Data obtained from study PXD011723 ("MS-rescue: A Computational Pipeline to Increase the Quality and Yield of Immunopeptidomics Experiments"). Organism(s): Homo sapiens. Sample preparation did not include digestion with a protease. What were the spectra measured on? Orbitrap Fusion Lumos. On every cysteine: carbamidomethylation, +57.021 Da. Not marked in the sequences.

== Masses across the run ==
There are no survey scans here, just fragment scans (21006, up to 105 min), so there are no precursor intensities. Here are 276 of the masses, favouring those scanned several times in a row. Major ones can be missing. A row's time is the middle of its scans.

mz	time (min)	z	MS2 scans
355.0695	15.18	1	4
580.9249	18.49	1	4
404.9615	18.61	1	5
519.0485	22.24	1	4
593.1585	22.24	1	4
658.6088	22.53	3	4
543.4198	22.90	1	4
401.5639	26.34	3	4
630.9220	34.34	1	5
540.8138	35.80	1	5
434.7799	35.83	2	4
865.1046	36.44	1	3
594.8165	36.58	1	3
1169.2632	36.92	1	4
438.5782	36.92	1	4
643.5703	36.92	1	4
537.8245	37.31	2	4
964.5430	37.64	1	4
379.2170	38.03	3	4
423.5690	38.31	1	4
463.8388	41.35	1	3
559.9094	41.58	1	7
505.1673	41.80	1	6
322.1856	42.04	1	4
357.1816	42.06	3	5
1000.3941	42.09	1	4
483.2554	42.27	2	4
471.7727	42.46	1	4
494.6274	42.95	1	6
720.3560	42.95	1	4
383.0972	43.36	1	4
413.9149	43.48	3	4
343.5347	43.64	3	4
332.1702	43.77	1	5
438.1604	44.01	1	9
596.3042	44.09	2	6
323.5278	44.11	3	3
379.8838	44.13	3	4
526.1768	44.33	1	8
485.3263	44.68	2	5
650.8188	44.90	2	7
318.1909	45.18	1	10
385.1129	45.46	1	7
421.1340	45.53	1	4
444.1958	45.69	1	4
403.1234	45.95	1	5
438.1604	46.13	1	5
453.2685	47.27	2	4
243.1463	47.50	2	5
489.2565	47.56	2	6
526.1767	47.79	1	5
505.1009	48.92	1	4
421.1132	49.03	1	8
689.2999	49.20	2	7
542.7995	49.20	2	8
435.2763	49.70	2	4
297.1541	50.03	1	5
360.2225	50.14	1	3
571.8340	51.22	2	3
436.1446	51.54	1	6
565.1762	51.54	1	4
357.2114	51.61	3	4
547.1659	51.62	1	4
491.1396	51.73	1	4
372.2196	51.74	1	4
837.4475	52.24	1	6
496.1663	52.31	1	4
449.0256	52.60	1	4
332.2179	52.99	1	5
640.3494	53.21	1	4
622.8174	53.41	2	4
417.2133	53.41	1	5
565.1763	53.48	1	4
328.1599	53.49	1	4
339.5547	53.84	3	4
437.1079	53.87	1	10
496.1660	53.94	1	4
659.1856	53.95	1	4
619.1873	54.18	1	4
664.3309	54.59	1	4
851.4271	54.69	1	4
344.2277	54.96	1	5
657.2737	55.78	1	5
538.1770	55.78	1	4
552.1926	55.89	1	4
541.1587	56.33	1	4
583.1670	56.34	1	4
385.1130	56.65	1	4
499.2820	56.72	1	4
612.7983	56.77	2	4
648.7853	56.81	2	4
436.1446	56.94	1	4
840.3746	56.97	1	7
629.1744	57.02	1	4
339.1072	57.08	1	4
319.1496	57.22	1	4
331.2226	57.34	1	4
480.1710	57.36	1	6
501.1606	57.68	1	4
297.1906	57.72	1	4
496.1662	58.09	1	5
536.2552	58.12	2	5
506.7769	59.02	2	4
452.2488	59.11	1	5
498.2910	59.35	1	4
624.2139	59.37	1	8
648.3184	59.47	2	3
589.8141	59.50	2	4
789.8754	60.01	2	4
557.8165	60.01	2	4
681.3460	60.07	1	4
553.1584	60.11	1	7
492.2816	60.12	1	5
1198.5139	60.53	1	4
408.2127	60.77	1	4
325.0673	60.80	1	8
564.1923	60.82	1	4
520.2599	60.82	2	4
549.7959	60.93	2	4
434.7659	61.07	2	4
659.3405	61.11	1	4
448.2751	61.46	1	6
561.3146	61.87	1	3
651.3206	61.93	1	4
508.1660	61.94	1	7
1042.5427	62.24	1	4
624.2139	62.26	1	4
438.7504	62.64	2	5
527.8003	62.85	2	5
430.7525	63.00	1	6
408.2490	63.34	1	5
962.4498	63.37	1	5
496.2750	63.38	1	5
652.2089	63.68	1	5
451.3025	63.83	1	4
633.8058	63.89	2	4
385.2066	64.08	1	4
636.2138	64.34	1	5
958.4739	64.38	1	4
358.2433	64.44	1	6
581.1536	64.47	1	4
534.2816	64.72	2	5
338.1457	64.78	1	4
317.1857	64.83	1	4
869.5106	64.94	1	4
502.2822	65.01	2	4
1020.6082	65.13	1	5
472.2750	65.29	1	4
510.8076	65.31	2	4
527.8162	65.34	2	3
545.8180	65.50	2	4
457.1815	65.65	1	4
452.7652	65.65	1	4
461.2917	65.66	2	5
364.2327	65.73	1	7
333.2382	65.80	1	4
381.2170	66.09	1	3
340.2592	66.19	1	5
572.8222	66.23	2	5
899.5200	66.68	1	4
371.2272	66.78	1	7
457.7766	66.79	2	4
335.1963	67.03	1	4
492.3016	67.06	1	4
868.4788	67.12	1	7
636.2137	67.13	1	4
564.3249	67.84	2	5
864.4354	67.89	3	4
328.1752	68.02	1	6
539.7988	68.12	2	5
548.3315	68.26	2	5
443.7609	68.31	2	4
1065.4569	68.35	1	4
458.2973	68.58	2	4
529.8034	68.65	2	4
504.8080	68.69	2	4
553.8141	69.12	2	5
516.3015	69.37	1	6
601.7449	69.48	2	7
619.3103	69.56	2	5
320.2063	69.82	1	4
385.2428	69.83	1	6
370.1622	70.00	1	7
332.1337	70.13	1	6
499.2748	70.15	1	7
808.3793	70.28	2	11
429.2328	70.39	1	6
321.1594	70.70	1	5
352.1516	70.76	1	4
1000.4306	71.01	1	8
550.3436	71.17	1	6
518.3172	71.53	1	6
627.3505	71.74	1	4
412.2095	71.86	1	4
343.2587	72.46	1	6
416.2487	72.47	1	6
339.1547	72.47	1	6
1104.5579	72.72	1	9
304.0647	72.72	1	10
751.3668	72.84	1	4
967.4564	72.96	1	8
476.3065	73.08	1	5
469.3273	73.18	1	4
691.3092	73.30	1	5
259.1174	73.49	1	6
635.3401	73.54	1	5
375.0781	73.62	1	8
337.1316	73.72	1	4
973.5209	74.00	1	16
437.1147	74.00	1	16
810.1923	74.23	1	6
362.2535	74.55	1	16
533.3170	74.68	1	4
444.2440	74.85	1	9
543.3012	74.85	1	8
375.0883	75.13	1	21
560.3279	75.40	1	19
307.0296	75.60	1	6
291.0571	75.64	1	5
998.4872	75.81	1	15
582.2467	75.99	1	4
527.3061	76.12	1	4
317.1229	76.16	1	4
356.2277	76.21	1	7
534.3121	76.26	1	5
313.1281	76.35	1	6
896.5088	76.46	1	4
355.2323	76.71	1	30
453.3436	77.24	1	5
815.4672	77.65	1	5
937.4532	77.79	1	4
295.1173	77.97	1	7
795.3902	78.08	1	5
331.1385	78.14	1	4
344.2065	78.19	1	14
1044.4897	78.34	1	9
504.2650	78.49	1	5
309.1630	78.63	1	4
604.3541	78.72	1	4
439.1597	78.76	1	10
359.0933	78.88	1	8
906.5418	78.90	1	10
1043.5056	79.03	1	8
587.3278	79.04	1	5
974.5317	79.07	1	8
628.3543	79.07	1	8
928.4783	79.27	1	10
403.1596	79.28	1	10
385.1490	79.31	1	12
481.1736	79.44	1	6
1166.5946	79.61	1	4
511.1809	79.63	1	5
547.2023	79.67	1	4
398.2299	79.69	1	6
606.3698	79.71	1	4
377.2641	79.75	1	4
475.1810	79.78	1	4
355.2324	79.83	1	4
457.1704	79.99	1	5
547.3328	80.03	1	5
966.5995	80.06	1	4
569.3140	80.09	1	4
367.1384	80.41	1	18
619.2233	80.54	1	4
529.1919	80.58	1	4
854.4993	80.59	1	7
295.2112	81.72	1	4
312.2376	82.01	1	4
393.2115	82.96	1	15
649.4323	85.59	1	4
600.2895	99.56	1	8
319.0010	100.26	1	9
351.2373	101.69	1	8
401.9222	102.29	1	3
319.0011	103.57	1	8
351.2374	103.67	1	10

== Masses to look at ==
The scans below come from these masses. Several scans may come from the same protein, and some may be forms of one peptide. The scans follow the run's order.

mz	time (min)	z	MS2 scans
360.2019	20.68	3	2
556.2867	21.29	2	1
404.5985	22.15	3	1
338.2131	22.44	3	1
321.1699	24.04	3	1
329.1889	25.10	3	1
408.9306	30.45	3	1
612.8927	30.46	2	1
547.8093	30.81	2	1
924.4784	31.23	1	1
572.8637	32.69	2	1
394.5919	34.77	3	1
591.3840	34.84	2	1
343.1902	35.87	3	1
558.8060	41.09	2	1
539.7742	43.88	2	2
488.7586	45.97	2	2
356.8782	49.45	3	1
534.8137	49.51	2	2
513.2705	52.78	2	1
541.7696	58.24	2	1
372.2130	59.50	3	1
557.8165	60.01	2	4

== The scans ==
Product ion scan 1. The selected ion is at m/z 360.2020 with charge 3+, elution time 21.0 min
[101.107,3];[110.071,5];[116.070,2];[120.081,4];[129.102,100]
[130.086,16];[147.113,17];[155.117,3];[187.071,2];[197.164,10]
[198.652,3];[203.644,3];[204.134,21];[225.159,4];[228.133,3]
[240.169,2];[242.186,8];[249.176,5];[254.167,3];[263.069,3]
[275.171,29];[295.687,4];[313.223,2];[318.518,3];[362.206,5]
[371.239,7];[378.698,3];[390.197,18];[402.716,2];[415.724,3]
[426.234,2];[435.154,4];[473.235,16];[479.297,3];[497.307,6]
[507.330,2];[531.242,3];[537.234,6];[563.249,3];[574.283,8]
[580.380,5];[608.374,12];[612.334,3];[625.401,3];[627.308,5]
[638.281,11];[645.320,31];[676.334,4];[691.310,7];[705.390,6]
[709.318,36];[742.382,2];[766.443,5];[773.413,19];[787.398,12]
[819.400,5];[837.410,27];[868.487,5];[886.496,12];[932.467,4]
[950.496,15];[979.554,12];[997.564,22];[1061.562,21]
Best hit: KLKATM[+15.9949]DAGK [0.99]
Fragment annotation:
101.11: a1
129.10: y1-18
130.09: y1-17
147.11: y1
204.13: y2
225.16: b2-17
242.19: b2
275.17: y3
313.22: int(LKA)
390.20: y4
402.72: b7^2
435.15: int(ATM[+15.9949]D)
473.24: y5-64
537.23: y5
574.28: y6-64
625.40: b6-64
638.28: y6
645.32: y7-64
691.31: y7-18
709.32: y7
773.41: y8-64
787.40: b7-17
819.40: y8-18
837.41: y8
868.49: b9-64
886.50: y9-64
950.50: y9

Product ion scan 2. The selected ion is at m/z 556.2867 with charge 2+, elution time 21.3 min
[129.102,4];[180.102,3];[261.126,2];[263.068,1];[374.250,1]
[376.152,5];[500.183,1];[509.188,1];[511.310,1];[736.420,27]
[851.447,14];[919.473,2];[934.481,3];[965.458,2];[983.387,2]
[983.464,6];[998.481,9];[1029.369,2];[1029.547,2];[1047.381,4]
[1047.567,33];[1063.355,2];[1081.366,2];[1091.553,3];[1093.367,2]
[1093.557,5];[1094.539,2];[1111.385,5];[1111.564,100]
Best hit: IM[+15.9949]DPQHRAK [0.99]
Fragment annotation:
129.10: y1-18
261.13: b2
374.25: y3
376.15: b3
511.31: y4
736.42: y6
851.45: y7
934.48: y8-64
965.46: b8
998.48: y8
1111.56: precursor

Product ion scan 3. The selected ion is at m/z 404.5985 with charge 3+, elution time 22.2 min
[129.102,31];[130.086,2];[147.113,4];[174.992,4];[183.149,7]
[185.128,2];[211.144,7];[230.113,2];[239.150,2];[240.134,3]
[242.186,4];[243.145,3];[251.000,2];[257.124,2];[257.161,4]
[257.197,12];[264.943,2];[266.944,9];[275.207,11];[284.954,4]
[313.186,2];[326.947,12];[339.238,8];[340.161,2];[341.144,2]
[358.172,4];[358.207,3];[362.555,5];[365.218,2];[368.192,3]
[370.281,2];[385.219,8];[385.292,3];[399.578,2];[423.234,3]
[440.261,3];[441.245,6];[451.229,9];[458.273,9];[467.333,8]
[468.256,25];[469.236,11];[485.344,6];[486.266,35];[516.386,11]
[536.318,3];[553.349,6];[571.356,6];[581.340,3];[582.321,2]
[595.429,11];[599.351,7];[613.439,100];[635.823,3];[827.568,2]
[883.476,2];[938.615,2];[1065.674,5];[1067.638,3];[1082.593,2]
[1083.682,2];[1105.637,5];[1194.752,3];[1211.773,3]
Best hit: KQQTIPLKKK [0.99]
Fragment annotation:
129.10: y1-18
130.09: y1-17
147.11: y1
183.15: int(IP-28)
211.14: int(IP)
230.11: int(QT)
239.15: b2-18
240.13: b2-17
242.19: int(LK)
257.12: int(QQ)
257.16: b2
257.20: y2-18
275.21: y2
339.24: int(PLK)
340.16: int(QQT-18)
358.17: int(QQT)
368.19: b3-17
370.28: int(LKK)
385.22: b3
385.29: y3-18
458.27: a4
467.33: int(PLKK)
468.26: b4-18
469.24: b4-17
486.27: b4
516.39: y4
571.36: a5
581.34: b5-18
582.32: b5-17
599.35: b5
613.44: y5
827.57: y7
1065.67: b9
1083.68: y9

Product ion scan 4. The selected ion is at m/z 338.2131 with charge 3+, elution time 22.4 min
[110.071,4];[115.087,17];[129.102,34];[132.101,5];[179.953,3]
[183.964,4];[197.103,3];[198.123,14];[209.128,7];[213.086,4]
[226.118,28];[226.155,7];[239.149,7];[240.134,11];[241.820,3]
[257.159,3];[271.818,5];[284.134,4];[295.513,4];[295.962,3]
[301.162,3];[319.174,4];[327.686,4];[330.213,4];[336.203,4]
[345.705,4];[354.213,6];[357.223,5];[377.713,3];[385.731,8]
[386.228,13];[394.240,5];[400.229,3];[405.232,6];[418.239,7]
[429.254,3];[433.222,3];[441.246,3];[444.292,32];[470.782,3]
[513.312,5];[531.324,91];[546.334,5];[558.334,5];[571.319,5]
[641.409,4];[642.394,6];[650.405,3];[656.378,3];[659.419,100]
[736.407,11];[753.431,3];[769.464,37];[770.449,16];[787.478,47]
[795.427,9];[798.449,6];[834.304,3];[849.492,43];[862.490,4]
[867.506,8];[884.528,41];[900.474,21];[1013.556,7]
Best hit: KPQKSGRVL [0.99]
Fragment annotation:
132.10: y1
198.12: int(PQ-28)
209.13: b2-17
226.12: int(PQ)
226.16: b2
257.16: y5-18^2
295.51: y8^3
301.16: int(SGR)
330.21: y6^2
336.20: b3-18
354.21: b3
385.73: y7-17^2
394.24: y7^2
400.23: int(SGRV)
429.25: int(KSGR)
441.25: int(PQKS)
444.29: y4
513.31: y5-18
531.32: y5
641.41: y6-18
642.39: y6-17
659.42: y6
769.46: y7-18
770.45: y7-17
787.48: y7
867.51: y8-17
884.53: y8

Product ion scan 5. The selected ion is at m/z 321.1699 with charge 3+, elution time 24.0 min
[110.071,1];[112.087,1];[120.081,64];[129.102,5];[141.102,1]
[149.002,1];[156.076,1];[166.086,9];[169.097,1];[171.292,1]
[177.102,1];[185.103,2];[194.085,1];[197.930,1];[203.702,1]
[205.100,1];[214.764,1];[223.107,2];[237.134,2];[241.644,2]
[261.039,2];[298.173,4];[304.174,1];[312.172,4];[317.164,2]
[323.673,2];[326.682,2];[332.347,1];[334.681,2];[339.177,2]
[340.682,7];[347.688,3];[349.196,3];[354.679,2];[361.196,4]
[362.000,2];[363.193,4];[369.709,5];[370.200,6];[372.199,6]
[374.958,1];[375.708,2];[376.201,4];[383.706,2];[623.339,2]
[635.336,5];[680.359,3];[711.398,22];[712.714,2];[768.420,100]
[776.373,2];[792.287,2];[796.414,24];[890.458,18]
Best hit: APRNRGSGF [0.99]
Fragment annotation:
112.09: imm(R-17)
120.08: imm(F)
141.10: a2
166.09: y1
169.10: b2
223.11: y2
298.17: b5^2
326.68: b6^2
361.20: b7-18^2
370.20: b7^2
635.34: b6-17
768.42: a8
776.37: y7-17
796.41: b8
890.46: y8

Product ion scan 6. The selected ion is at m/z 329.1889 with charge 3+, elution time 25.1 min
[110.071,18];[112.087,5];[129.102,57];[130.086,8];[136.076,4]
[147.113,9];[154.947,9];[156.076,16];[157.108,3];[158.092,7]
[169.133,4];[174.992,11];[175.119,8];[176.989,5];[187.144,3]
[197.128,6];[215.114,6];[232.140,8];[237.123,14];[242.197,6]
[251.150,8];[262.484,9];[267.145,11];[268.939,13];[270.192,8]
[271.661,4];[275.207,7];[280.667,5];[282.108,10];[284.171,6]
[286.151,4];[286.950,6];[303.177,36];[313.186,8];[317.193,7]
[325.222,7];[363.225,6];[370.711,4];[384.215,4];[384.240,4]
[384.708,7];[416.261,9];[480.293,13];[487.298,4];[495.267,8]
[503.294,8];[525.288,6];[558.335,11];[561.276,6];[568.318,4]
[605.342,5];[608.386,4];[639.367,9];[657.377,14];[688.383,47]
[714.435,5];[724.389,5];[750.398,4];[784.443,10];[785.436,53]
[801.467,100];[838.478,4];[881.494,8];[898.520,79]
Best hit: SPSRAARQL [0.99]
Fragment annotation:
112.09: imm(R-17)
416.26: y3
487.30: y4
558.34: y5
639.37: int(PSRAAR)
714.44: y6
784.44: y7-17
801.47: y7
881.49: y8-17
898.52: y8

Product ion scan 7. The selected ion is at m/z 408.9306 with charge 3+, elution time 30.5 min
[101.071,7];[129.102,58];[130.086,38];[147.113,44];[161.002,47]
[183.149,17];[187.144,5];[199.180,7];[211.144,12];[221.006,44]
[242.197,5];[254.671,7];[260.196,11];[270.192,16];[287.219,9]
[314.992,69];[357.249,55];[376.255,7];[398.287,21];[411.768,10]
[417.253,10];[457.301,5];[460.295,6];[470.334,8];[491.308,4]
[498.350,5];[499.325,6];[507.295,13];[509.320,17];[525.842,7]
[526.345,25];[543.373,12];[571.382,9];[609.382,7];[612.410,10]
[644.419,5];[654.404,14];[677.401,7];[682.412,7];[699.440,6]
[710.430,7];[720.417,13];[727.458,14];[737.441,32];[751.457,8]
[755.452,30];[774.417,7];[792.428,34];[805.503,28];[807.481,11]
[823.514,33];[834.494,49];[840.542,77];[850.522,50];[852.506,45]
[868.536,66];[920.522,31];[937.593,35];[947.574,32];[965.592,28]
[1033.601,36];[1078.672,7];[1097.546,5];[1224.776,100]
Best hit: RLKQQTIPLK [0.99]
Fragment annotation:
101.07: imm(Q)
129.10: y1-18
130.09: y1-17
147.11: y1
242.20: a2
254.67: b4-18^2
260.20: y2
270.19: b2
357.25: y3
398.29: b3
470.33: y4
498.35: a4
509.32: b4-17
525.84: y9-18^2
526.35: b4
571.38: y5
654.40: b5
682.41: y6-17
699.44: y6
727.46: a6
737.44: b6-18
755.45: b6
840.54: a7
850.52: b7-18
868.54: b7
937.59: a8
947.57: b8-18
965.59: b8
1078.67: b9
1224.78: precursor

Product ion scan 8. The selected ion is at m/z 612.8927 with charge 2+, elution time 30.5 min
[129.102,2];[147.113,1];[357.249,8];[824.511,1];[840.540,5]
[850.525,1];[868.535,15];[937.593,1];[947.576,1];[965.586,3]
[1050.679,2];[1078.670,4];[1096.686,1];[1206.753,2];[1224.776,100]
The same neutral mass as scan 7, in a different charge state and at about the same time. Shared peaks include scan 7's b7, b8, b9, y1 and y3.
Best hit: RLKQQTIPLK [0.90]
Fragment annotation:
129.10: y1-18
147.11: y1
357.25: y3
840.54: a7
850.53: b7-18
868.54: b7
937.59: a8
947.58: b8-18
965.59: b8
1050.68: a9
1078.67: b9
1224.78: precursor

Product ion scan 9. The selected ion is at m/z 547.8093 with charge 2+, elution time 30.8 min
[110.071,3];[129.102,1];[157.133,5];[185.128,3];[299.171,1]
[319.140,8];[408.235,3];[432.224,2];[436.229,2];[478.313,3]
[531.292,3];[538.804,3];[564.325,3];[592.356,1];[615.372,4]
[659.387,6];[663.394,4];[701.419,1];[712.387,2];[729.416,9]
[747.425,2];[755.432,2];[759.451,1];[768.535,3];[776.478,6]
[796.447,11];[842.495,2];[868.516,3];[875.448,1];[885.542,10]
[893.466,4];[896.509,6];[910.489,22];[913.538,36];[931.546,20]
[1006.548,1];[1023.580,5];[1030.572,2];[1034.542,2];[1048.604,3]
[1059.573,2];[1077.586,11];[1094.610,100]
Best hit: ALNHKVLHY [0.99]
Fragment annotation:
110.07: imm(H)
157.13: a2
185.13: b2
299.17: b3
319.14: y2
408.24: a4
432.22: y3
436.23: b4
478.31: int(HKVL)
531.29: y4
538.80: precursor-18^2
564.33: b5
659.39: y5
663.39: b6
759.45: b7-17
776.48: b7
796.45: y6
885.54: a8
893.47: y7-17
896.51: b8-17
910.49: y7
913.54: b8
1006.55: y8-17
1023.58: y8
1094.61: precursor

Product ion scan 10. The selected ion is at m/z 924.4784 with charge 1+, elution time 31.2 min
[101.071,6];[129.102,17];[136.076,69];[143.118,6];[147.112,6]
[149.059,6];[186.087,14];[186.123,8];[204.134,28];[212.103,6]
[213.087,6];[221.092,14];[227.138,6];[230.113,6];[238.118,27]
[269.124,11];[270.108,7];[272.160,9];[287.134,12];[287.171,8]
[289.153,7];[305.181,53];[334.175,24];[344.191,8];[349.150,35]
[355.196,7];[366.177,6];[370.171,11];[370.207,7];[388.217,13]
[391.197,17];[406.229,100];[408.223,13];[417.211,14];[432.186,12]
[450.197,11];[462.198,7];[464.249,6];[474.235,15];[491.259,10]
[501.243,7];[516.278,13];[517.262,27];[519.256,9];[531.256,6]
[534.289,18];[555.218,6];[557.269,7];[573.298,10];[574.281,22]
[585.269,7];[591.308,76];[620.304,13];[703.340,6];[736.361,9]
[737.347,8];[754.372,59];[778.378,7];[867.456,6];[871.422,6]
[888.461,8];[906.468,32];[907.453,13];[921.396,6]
Best hit: GLYGQTTGK [0.99]
Fragment annotation:
101.07: imm(Q)
129.10: y1-18
136.08: imm(Y)
143.12: a2
147.11: y1
186.09: int(GQ)
186.12: y2-18
204.13: y2
212.10: int(QT-18)
221.09: int(YG)
230.11: int(QT)
269.12: int(GQT-18)
287.13: int(GQT)
287.17: y3-18
305.18: y3
334.18: b3
349.15: int(YGQ)
388.22: y4-18
391.20: b4
406.23: y4
450.20: int(YGQT)
491.26: a5
501.24: b5-18
516.28: y5-18
517.26: y5-17
519.26: b5
534.29: y5
573.30: y6-18
574.28: y6-17
591.31: y6
620.30: b6
703.34: b7-18
736.36: y7-18
737.35: y7-17
754.37: y7
778.38: b8
867.46: y8
906.47: precursor-18
907.45: precursor-17

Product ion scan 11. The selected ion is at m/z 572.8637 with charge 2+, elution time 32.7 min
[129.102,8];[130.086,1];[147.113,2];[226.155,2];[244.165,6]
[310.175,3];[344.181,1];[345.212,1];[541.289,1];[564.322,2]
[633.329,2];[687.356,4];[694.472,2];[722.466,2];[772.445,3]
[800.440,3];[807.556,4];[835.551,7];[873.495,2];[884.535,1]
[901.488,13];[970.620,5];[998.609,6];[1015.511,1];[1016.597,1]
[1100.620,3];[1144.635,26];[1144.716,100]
Best hit: RLPKGAVLYK [0.90]
Fragment annotation:
129.10: y1-18
130.09: y1-17
147.11: y1
310.18: y2
694.47: a7
722.47: b7
807.56: a8
835.55: b8
970.62: a9
998.61: b9
1144.72: precursor

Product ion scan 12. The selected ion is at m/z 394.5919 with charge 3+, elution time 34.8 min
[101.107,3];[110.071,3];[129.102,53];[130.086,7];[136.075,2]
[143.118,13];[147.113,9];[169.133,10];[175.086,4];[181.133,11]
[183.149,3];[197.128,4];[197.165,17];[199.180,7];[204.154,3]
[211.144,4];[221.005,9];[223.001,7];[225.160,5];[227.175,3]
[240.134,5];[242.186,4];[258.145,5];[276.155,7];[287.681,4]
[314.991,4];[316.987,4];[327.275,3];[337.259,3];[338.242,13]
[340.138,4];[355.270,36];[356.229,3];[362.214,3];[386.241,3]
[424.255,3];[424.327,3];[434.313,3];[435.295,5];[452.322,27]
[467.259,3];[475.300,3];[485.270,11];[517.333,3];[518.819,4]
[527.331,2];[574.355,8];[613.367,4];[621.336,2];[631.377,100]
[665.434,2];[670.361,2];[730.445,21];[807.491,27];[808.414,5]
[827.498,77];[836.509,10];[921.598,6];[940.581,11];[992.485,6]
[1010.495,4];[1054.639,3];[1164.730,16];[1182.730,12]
Best hit: KILPVGGIKEK [0.99]
Fragment annotation:
101.11: a1
129.10: y1-18
130.09: y1-17
147.11: y1
169.13: b3-18^2
183.15: int(LP-28)
197.13: int(PV)
199.18: int(IL-28)
211.14: int(LP)
225.16: b2-17
227.18: int(IL)
242.19: b2
258.15: y2-18
276.16: y2
287.68: y5^2
327.28: a3
337.26: b3-18
338.24: b3-17
355.27: b3
356.23: int(GGIK)
386.24: y3-18
424.26: int(PVGGI)
424.33: a4
434.31: b4-18
435.30: b4-17
452.32: b4
517.33: y4
518.82: y10-17^2
527.33: y10^2
574.36: y5
613.37: y6-18
631.38: y6
665.43: b7
730.45: y7
827.50: y8
940.58: y9

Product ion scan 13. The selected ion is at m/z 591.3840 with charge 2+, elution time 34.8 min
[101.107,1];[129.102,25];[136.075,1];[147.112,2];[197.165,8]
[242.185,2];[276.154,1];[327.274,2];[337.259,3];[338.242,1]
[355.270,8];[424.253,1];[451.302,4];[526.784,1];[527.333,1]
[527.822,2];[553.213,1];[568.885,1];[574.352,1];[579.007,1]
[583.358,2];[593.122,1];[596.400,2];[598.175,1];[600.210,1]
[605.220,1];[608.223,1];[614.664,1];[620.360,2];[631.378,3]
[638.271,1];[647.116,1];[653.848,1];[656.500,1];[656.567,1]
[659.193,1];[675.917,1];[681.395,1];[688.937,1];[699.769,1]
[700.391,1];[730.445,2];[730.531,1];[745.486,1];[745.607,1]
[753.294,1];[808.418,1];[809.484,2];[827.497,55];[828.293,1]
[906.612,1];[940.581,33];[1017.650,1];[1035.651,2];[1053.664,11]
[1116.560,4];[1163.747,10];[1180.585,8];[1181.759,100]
The same neutral mass as scan 12, in a different charge state and at about the same time. The peaks in common include scan 12's y1, y2, y5, y6, y7, y8, y9 and y10^2.
Best hit: KILPVGGIKEK [0.99]
Fragment annotation:
101.11: a1
129.10: y1-18
147.11: y1
242.19: b2
276.15: y2
327.27: a3
337.26: b3-18
338.24: b3-17
355.27: b3
424.25: int(PVGGI)
527.33: y10^2
574.35: y5
631.38: y6
730.45: y7
809.48: y8-18
827.50: y8
906.61: b9
940.58: y9
1017.65: b10-18
1035.65: b10
1053.66: y10
1181.76: precursor

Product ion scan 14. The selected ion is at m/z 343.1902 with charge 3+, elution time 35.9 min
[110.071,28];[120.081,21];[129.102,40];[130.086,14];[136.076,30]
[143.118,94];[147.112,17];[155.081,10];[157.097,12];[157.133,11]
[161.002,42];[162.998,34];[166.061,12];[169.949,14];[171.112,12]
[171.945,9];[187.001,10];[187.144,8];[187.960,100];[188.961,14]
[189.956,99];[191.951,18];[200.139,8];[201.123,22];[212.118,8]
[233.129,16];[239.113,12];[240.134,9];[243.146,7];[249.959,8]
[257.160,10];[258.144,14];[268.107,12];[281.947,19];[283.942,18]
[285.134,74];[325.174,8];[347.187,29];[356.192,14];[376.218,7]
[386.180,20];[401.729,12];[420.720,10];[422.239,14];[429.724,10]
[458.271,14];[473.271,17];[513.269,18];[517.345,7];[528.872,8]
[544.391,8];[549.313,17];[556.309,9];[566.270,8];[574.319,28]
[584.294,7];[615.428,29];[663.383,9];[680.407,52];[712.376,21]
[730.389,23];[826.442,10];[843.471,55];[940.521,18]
Best hit: SPYYRTKL [0.99]
Fragment annotation:
136.08: imm(Y)
157.10: a2
422.24: y6^2
517.35: y4
663.38: y5-17
680.41: y5
826.44: y6-17
843.47: y6
940.52: y7

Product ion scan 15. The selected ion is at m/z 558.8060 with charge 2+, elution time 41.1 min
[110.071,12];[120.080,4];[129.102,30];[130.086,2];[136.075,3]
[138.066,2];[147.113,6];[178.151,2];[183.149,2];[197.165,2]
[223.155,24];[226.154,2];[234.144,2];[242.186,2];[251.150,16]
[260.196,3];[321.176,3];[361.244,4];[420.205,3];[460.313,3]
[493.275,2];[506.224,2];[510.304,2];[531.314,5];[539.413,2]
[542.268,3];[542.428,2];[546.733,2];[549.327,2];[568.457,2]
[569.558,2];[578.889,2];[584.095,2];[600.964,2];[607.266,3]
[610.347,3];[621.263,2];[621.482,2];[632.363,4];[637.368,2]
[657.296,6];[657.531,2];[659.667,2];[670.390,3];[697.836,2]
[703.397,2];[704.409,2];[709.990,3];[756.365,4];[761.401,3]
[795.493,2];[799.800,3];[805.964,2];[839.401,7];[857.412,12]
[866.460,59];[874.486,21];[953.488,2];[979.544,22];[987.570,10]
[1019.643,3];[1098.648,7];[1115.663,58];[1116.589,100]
Best hit: HIYQDVTLK [0.99]
Fragment annotation:
110.07: imm(H)
129.10: y1-18
130.09: y1-17
136.08: imm(Y)
147.11: y1
223.16: a2
251.15: b2
260.20: y2
361.24: y3
420.21: b7-18^2
460.31: y4
506.22: int(YQDV)
542.27: b4
657.30: b5
703.40: y6
756.37: b6
839.40: b7-18
857.41: b7
866.46: y7
979.54: y8
Looks chimeric with: KLLETPISSK (2+), giving y2 234.14, b2 242.19, y3 321.18, y5 531.31, y6 632.36, y7 761.40, b7 795.49, y8 874.49, y9 987.57

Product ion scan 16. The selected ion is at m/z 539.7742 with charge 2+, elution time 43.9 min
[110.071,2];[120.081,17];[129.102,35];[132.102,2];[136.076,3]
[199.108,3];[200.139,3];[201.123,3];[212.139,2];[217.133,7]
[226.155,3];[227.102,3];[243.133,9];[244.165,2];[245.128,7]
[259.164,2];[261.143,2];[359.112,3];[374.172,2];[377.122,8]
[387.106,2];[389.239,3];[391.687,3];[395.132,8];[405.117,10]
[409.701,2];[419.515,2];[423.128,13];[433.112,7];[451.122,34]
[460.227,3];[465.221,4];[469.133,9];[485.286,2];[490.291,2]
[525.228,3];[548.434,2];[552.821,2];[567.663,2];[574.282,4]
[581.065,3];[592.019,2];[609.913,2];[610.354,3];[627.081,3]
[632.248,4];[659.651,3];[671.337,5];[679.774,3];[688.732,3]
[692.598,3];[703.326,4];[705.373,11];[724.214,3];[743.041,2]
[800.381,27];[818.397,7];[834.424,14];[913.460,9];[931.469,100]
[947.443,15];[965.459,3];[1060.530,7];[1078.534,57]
Best hit: FPESQTKEL [0.99]
Fragment annotation:
120.08: imm(F)
132.10: y1
199.11: int(PE-28)
217.13: a2
227.10: int(PE)
243.13: y2-18
245.13: b2
261.14: y2
374.17: b3
389.24: y3
409.70: b7^2
465.22: b8-18^2
490.29: y4
671.34: int(PESQTK)
705.37: y6
800.38: b7-18
818.40: b7
834.42: y7
913.46: y8-18
931.47: y8
947.44: b8
1078.53: precursor

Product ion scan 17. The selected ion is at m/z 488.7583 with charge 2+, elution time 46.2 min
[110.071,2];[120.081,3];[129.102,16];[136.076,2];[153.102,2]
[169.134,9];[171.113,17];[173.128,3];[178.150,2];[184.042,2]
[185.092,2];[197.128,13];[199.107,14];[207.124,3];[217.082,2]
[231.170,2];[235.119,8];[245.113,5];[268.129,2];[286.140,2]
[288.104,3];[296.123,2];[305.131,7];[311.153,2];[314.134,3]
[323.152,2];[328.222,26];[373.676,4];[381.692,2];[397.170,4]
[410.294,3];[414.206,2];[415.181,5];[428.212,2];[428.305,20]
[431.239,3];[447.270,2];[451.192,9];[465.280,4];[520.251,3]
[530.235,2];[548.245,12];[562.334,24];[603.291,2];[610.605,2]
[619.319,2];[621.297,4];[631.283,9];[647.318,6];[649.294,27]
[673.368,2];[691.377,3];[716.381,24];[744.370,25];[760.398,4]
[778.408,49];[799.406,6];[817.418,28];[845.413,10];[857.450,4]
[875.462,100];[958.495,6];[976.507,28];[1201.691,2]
Best hit: TPSEPHPVL [0.99]
Fragment annotation:
110.07: imm(H)
169.13: int(PV-28)
171.11: a2
185.09: int(PS)
197.13: int(PV)
199.11: b2
207.12: int(PH-28)
217.08: int(SE)
231.17: y2
235.12: int(PH)
268.13: b3-18
286.14: b3
296.12: int(PSE-18)
314.13: int(PSE)
328.22: y3
373.68: b7^2
397.17: b4-18
414.21: b8-18^2
415.18: b4
431.24: int(PHPV)
447.27: y4-18
451.19: int(SEPH)
465.28: y4
548.25: int(PSEPH)
562.33: y5
621.30: a6
631.28: b6-18
649.29: b6
673.37: y6-18
691.38: y6
760.40: y7-18
778.41: y7
817.42: a8
845.41: b8
857.45: y8-18
875.46: y8
976.51: precursor

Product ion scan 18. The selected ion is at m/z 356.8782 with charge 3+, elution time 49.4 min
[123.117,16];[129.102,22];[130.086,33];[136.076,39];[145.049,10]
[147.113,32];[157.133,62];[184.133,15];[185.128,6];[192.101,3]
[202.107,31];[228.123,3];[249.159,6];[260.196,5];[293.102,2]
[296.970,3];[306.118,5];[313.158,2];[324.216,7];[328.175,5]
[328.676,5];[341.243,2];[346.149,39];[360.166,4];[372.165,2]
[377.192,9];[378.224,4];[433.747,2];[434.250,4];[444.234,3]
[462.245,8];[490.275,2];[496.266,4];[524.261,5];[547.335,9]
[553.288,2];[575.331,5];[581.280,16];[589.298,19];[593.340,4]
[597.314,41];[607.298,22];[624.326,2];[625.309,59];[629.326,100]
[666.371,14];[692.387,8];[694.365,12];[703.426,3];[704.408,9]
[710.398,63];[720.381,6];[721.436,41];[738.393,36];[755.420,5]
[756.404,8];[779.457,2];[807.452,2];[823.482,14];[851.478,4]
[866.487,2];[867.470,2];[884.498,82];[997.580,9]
Best hit: ALYGRFTIK [0.95]
Fragment annotation:
129.10: y1-18
130.09: y1-17
136.08: imm(Y)
147.11: y1
157.13: a2
185.13: b2
260.20: y2
377.19: int(YGR)
433.75: y7-18^2
462.25: int(GRFT)
490.28: int(LYGR)
524.26: int(YGRF)
703.43: y6-18
704.41: y6-17
721.44: y6
866.49: y7-18
867.47: y7-17
884.50: y7
997.58: y8

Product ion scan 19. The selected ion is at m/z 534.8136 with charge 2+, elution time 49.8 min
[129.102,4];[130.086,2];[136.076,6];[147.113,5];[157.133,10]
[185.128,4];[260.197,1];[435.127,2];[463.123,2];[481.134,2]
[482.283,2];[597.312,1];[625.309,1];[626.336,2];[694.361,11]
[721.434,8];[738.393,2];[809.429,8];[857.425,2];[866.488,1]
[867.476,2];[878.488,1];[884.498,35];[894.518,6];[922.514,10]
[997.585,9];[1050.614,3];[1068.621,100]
The same neutral mass as scan 18, at another charge and at about the same time. Recurring here: scan 18's b2, y1, y2, y6, y7 and y8.
Best hit: ALYGRFTIK [0.98]
Fragment annotation:
129.10: y1-18
130.09: y1-17
136.08: imm(Y)
147.11: y1
157.13: a2
185.13: b2
260.20: y2
721.43: y6
809.43: b7
866.49: y7-18
867.48: y7-17
884.50: y7
894.52: a8
922.51: b8
997.59: y8
1068.62: precursor

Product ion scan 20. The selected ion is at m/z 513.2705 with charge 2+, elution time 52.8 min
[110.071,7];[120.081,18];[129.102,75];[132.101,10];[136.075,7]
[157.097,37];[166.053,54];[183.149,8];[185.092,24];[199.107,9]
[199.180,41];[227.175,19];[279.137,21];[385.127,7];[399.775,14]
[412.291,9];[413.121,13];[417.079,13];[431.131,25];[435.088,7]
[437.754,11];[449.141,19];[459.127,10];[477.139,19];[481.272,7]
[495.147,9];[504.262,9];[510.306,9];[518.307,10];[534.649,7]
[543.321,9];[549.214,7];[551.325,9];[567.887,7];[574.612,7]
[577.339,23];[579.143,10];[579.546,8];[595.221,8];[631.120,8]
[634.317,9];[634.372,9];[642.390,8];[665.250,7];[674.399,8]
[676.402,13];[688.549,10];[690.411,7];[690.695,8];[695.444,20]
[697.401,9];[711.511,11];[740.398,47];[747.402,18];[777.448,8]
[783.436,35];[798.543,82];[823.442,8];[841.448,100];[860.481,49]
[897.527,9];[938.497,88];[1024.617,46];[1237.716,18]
Best hit: SPTYKGLLM[+15.9949] [0.99]
Fragment annotation:
136.08: imm(Y)
157.10: a2
166.05: y1
185.09: b2
279.14: y2
412.29: int(KGLL)
481.27: precursor-64^2
504.26: precursor-18^2
577.34: y5
634.32: b6
676.40: y6-64
740.40: y6
747.40: b7
777.45: y7-64
823.44: y7-18
841.45: y7
860.48: b8
938.50: y8

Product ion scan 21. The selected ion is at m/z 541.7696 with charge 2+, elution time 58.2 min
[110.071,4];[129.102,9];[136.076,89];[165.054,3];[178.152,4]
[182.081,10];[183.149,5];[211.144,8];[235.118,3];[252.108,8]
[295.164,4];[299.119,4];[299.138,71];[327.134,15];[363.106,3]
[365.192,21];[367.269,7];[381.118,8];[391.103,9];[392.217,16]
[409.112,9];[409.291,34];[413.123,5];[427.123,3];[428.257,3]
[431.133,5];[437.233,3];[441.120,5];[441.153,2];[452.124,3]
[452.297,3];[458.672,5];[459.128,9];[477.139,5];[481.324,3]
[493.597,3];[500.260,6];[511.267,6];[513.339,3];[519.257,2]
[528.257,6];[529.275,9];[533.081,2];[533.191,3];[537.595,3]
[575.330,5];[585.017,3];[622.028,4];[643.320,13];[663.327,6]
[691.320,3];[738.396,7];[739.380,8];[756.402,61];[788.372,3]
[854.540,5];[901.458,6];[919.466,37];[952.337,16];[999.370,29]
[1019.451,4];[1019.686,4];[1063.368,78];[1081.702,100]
Best hit: YYINHPLY [0.99]
Fragment annotation:
110.07: imm(H)
136.08: imm(Y)
182.08: y1
183.15: int(PL-28)
211.14: int(PL)
235.12: int(HP)
252.11: int(NH)
295.16: y2
299.14: a2
327.13: b2
365.19: int(INH)
392.22: y3
511.27: y4-18
528.26: int(YINH)
529.28: y4
643.32: y5
663.33: a5
691.32: b5
739.38: y6-17
756.40: y6
788.37: b6
901.46: b7
919.47: y7

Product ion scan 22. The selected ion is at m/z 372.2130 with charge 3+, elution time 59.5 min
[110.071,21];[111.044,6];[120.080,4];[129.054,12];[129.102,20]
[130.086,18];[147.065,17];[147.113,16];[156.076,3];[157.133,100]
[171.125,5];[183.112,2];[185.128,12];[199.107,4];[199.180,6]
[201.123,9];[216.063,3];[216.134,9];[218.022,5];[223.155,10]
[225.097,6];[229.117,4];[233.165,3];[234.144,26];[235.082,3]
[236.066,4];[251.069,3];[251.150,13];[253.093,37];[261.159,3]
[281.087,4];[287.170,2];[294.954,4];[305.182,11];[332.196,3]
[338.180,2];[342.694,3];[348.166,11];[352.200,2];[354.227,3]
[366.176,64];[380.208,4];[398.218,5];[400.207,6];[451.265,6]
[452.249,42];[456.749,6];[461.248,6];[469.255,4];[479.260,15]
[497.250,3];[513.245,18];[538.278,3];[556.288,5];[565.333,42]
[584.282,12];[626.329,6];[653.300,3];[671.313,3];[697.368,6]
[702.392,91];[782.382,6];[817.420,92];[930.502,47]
Best hit: AIIDHIFASK [0.99]
Fragment annotation:
110.07: imm(H)
120.08: imm(F)
129.10: y1-18
130.09: y1-17
147.11: y1
157.13: a2
185.13: b2
201.12: int(ID-28)
216.13: y2-18
223.16: int(HI-28)
225.10: int(DH-28)
229.12: int(ID)
233.17: int(IF-28)
234.14: y2
251.15: int(HI)
253.09: int(DH)
261.16: int(IF)
287.17: y3-18
305.18: y3
332.20: b6^2
342.69: y6-18^2
366.18: int(IDH)
398.22: int(HIF)
400.21: y7-18^2
452.25: y4
456.75: y8-18^2
469.26: int(HIFA)
479.26: int(IIDH)
513.25: int(DHIF)
565.33: y5
702.39: y6
817.42: y7
930.50: y8

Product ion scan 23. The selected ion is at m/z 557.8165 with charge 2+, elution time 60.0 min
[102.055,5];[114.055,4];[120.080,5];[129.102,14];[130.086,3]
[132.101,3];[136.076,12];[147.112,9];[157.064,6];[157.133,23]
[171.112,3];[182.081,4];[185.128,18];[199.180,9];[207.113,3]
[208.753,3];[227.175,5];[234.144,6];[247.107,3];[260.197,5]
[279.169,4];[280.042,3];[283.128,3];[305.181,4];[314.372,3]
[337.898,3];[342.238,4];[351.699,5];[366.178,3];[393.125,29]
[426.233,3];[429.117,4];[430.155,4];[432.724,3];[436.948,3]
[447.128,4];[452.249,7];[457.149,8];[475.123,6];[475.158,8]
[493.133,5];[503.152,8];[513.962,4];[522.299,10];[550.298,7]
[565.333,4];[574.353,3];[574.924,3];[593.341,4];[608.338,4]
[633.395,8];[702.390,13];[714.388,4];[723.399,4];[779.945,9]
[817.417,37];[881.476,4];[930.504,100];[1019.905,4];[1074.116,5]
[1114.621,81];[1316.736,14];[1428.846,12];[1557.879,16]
The same neutral mass as scan 22, at another charge. The peaks in common include scan 22's y1, y2, y3, y4, y5, y6, y7 and y8.
Best hit: AIIDHIFASK [0.99]
Fragment annotation:
120.08: imm(F)
129.10: y1-18
130.09: y1-17
147.11: y1
157.13: a2
185.13: b2
199.18: int(II-28)
227.18: int(II)
234.14: y2
305.18: y3
351.70: y6^2
366.18: int(IDH)
452.25: y4
522.30: y9^2
550.30: b5
565.33: y5
702.39: y6
817.42: y7
930.50: y8
1114.62: precursor

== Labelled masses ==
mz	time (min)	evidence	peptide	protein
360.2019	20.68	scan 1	KLKATM[+15.9949]DAGK	AK2
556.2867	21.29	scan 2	IM[+15.9949]DPQHRAK	SASH3
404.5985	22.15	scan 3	KQQTIPLKKK	HAUS1
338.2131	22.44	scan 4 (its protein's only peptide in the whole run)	KPQKSGRVL	CD5 (rests on one peptide)
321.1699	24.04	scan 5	APRNRGSGF	YTHDF2
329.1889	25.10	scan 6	SPSRAARQL	ELMO2
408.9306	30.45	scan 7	RLKQQTIPLK	HAUS1
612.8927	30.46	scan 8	RLKQQTIPLK	HAUS1
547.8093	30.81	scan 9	ALNHKVLHY	ELMO2
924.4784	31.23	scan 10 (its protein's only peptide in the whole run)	GLYGQTTGK	SAR1A (or a close relative) (rests on one peptide)
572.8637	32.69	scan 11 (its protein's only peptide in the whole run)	RLPKGAVLYK	MRPL27 (rests on one peptide)
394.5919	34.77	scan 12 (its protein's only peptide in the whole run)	KILPVGGIKEK	LONP1 (rests on one peptide)
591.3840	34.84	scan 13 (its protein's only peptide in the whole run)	KILPVGGIKEK	LONP1 (rests on one peptide)
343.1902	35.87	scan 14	SPYYRTKL	SGF29
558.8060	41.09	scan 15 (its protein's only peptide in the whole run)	HIYQDVTLK	BBS9 (rests on one peptide)
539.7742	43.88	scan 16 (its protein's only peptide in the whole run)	FPESQTKEL	CWC22 (rests on one peptide)
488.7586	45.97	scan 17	TPSEPHPVL	YTHDF2
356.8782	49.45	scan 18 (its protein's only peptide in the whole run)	ALYGRFTIK	YES1 (or a close relative) (rests on one peptide)
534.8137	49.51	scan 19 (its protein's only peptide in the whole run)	ALYGRFTIK	YES1 (or a close relative) (rests on one peptide)
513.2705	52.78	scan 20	SPTYKGLLM[+15.9949]	CEP70
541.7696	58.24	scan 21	YYINHPLY	TECR (or a close relative)
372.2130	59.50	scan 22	AIIDHIFASK	UHMK1
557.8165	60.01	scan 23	AIIDHIFASK	UHMK1

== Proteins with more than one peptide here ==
- Scans 3, 7 and 8: 2 peptides of HAUS augmin-like complex subunit 1 (HAUS1, Q96CS2). These scans cover residues 226-237 of its 278 residues.
- Scans 5 and 17: 2 peptides of YTH domain-containing family protein 2 (YTHDF2, Q9Y5A9). These scans cover residues 353-361 and 381-389 of its 579 residues.
- Scans 6 and 9: 2 peptides of Engulfment and cell motility protein 2 (ELMO2, Q96JJ3). These scans cover residues 80-88 and 573-581 of its 720 residues.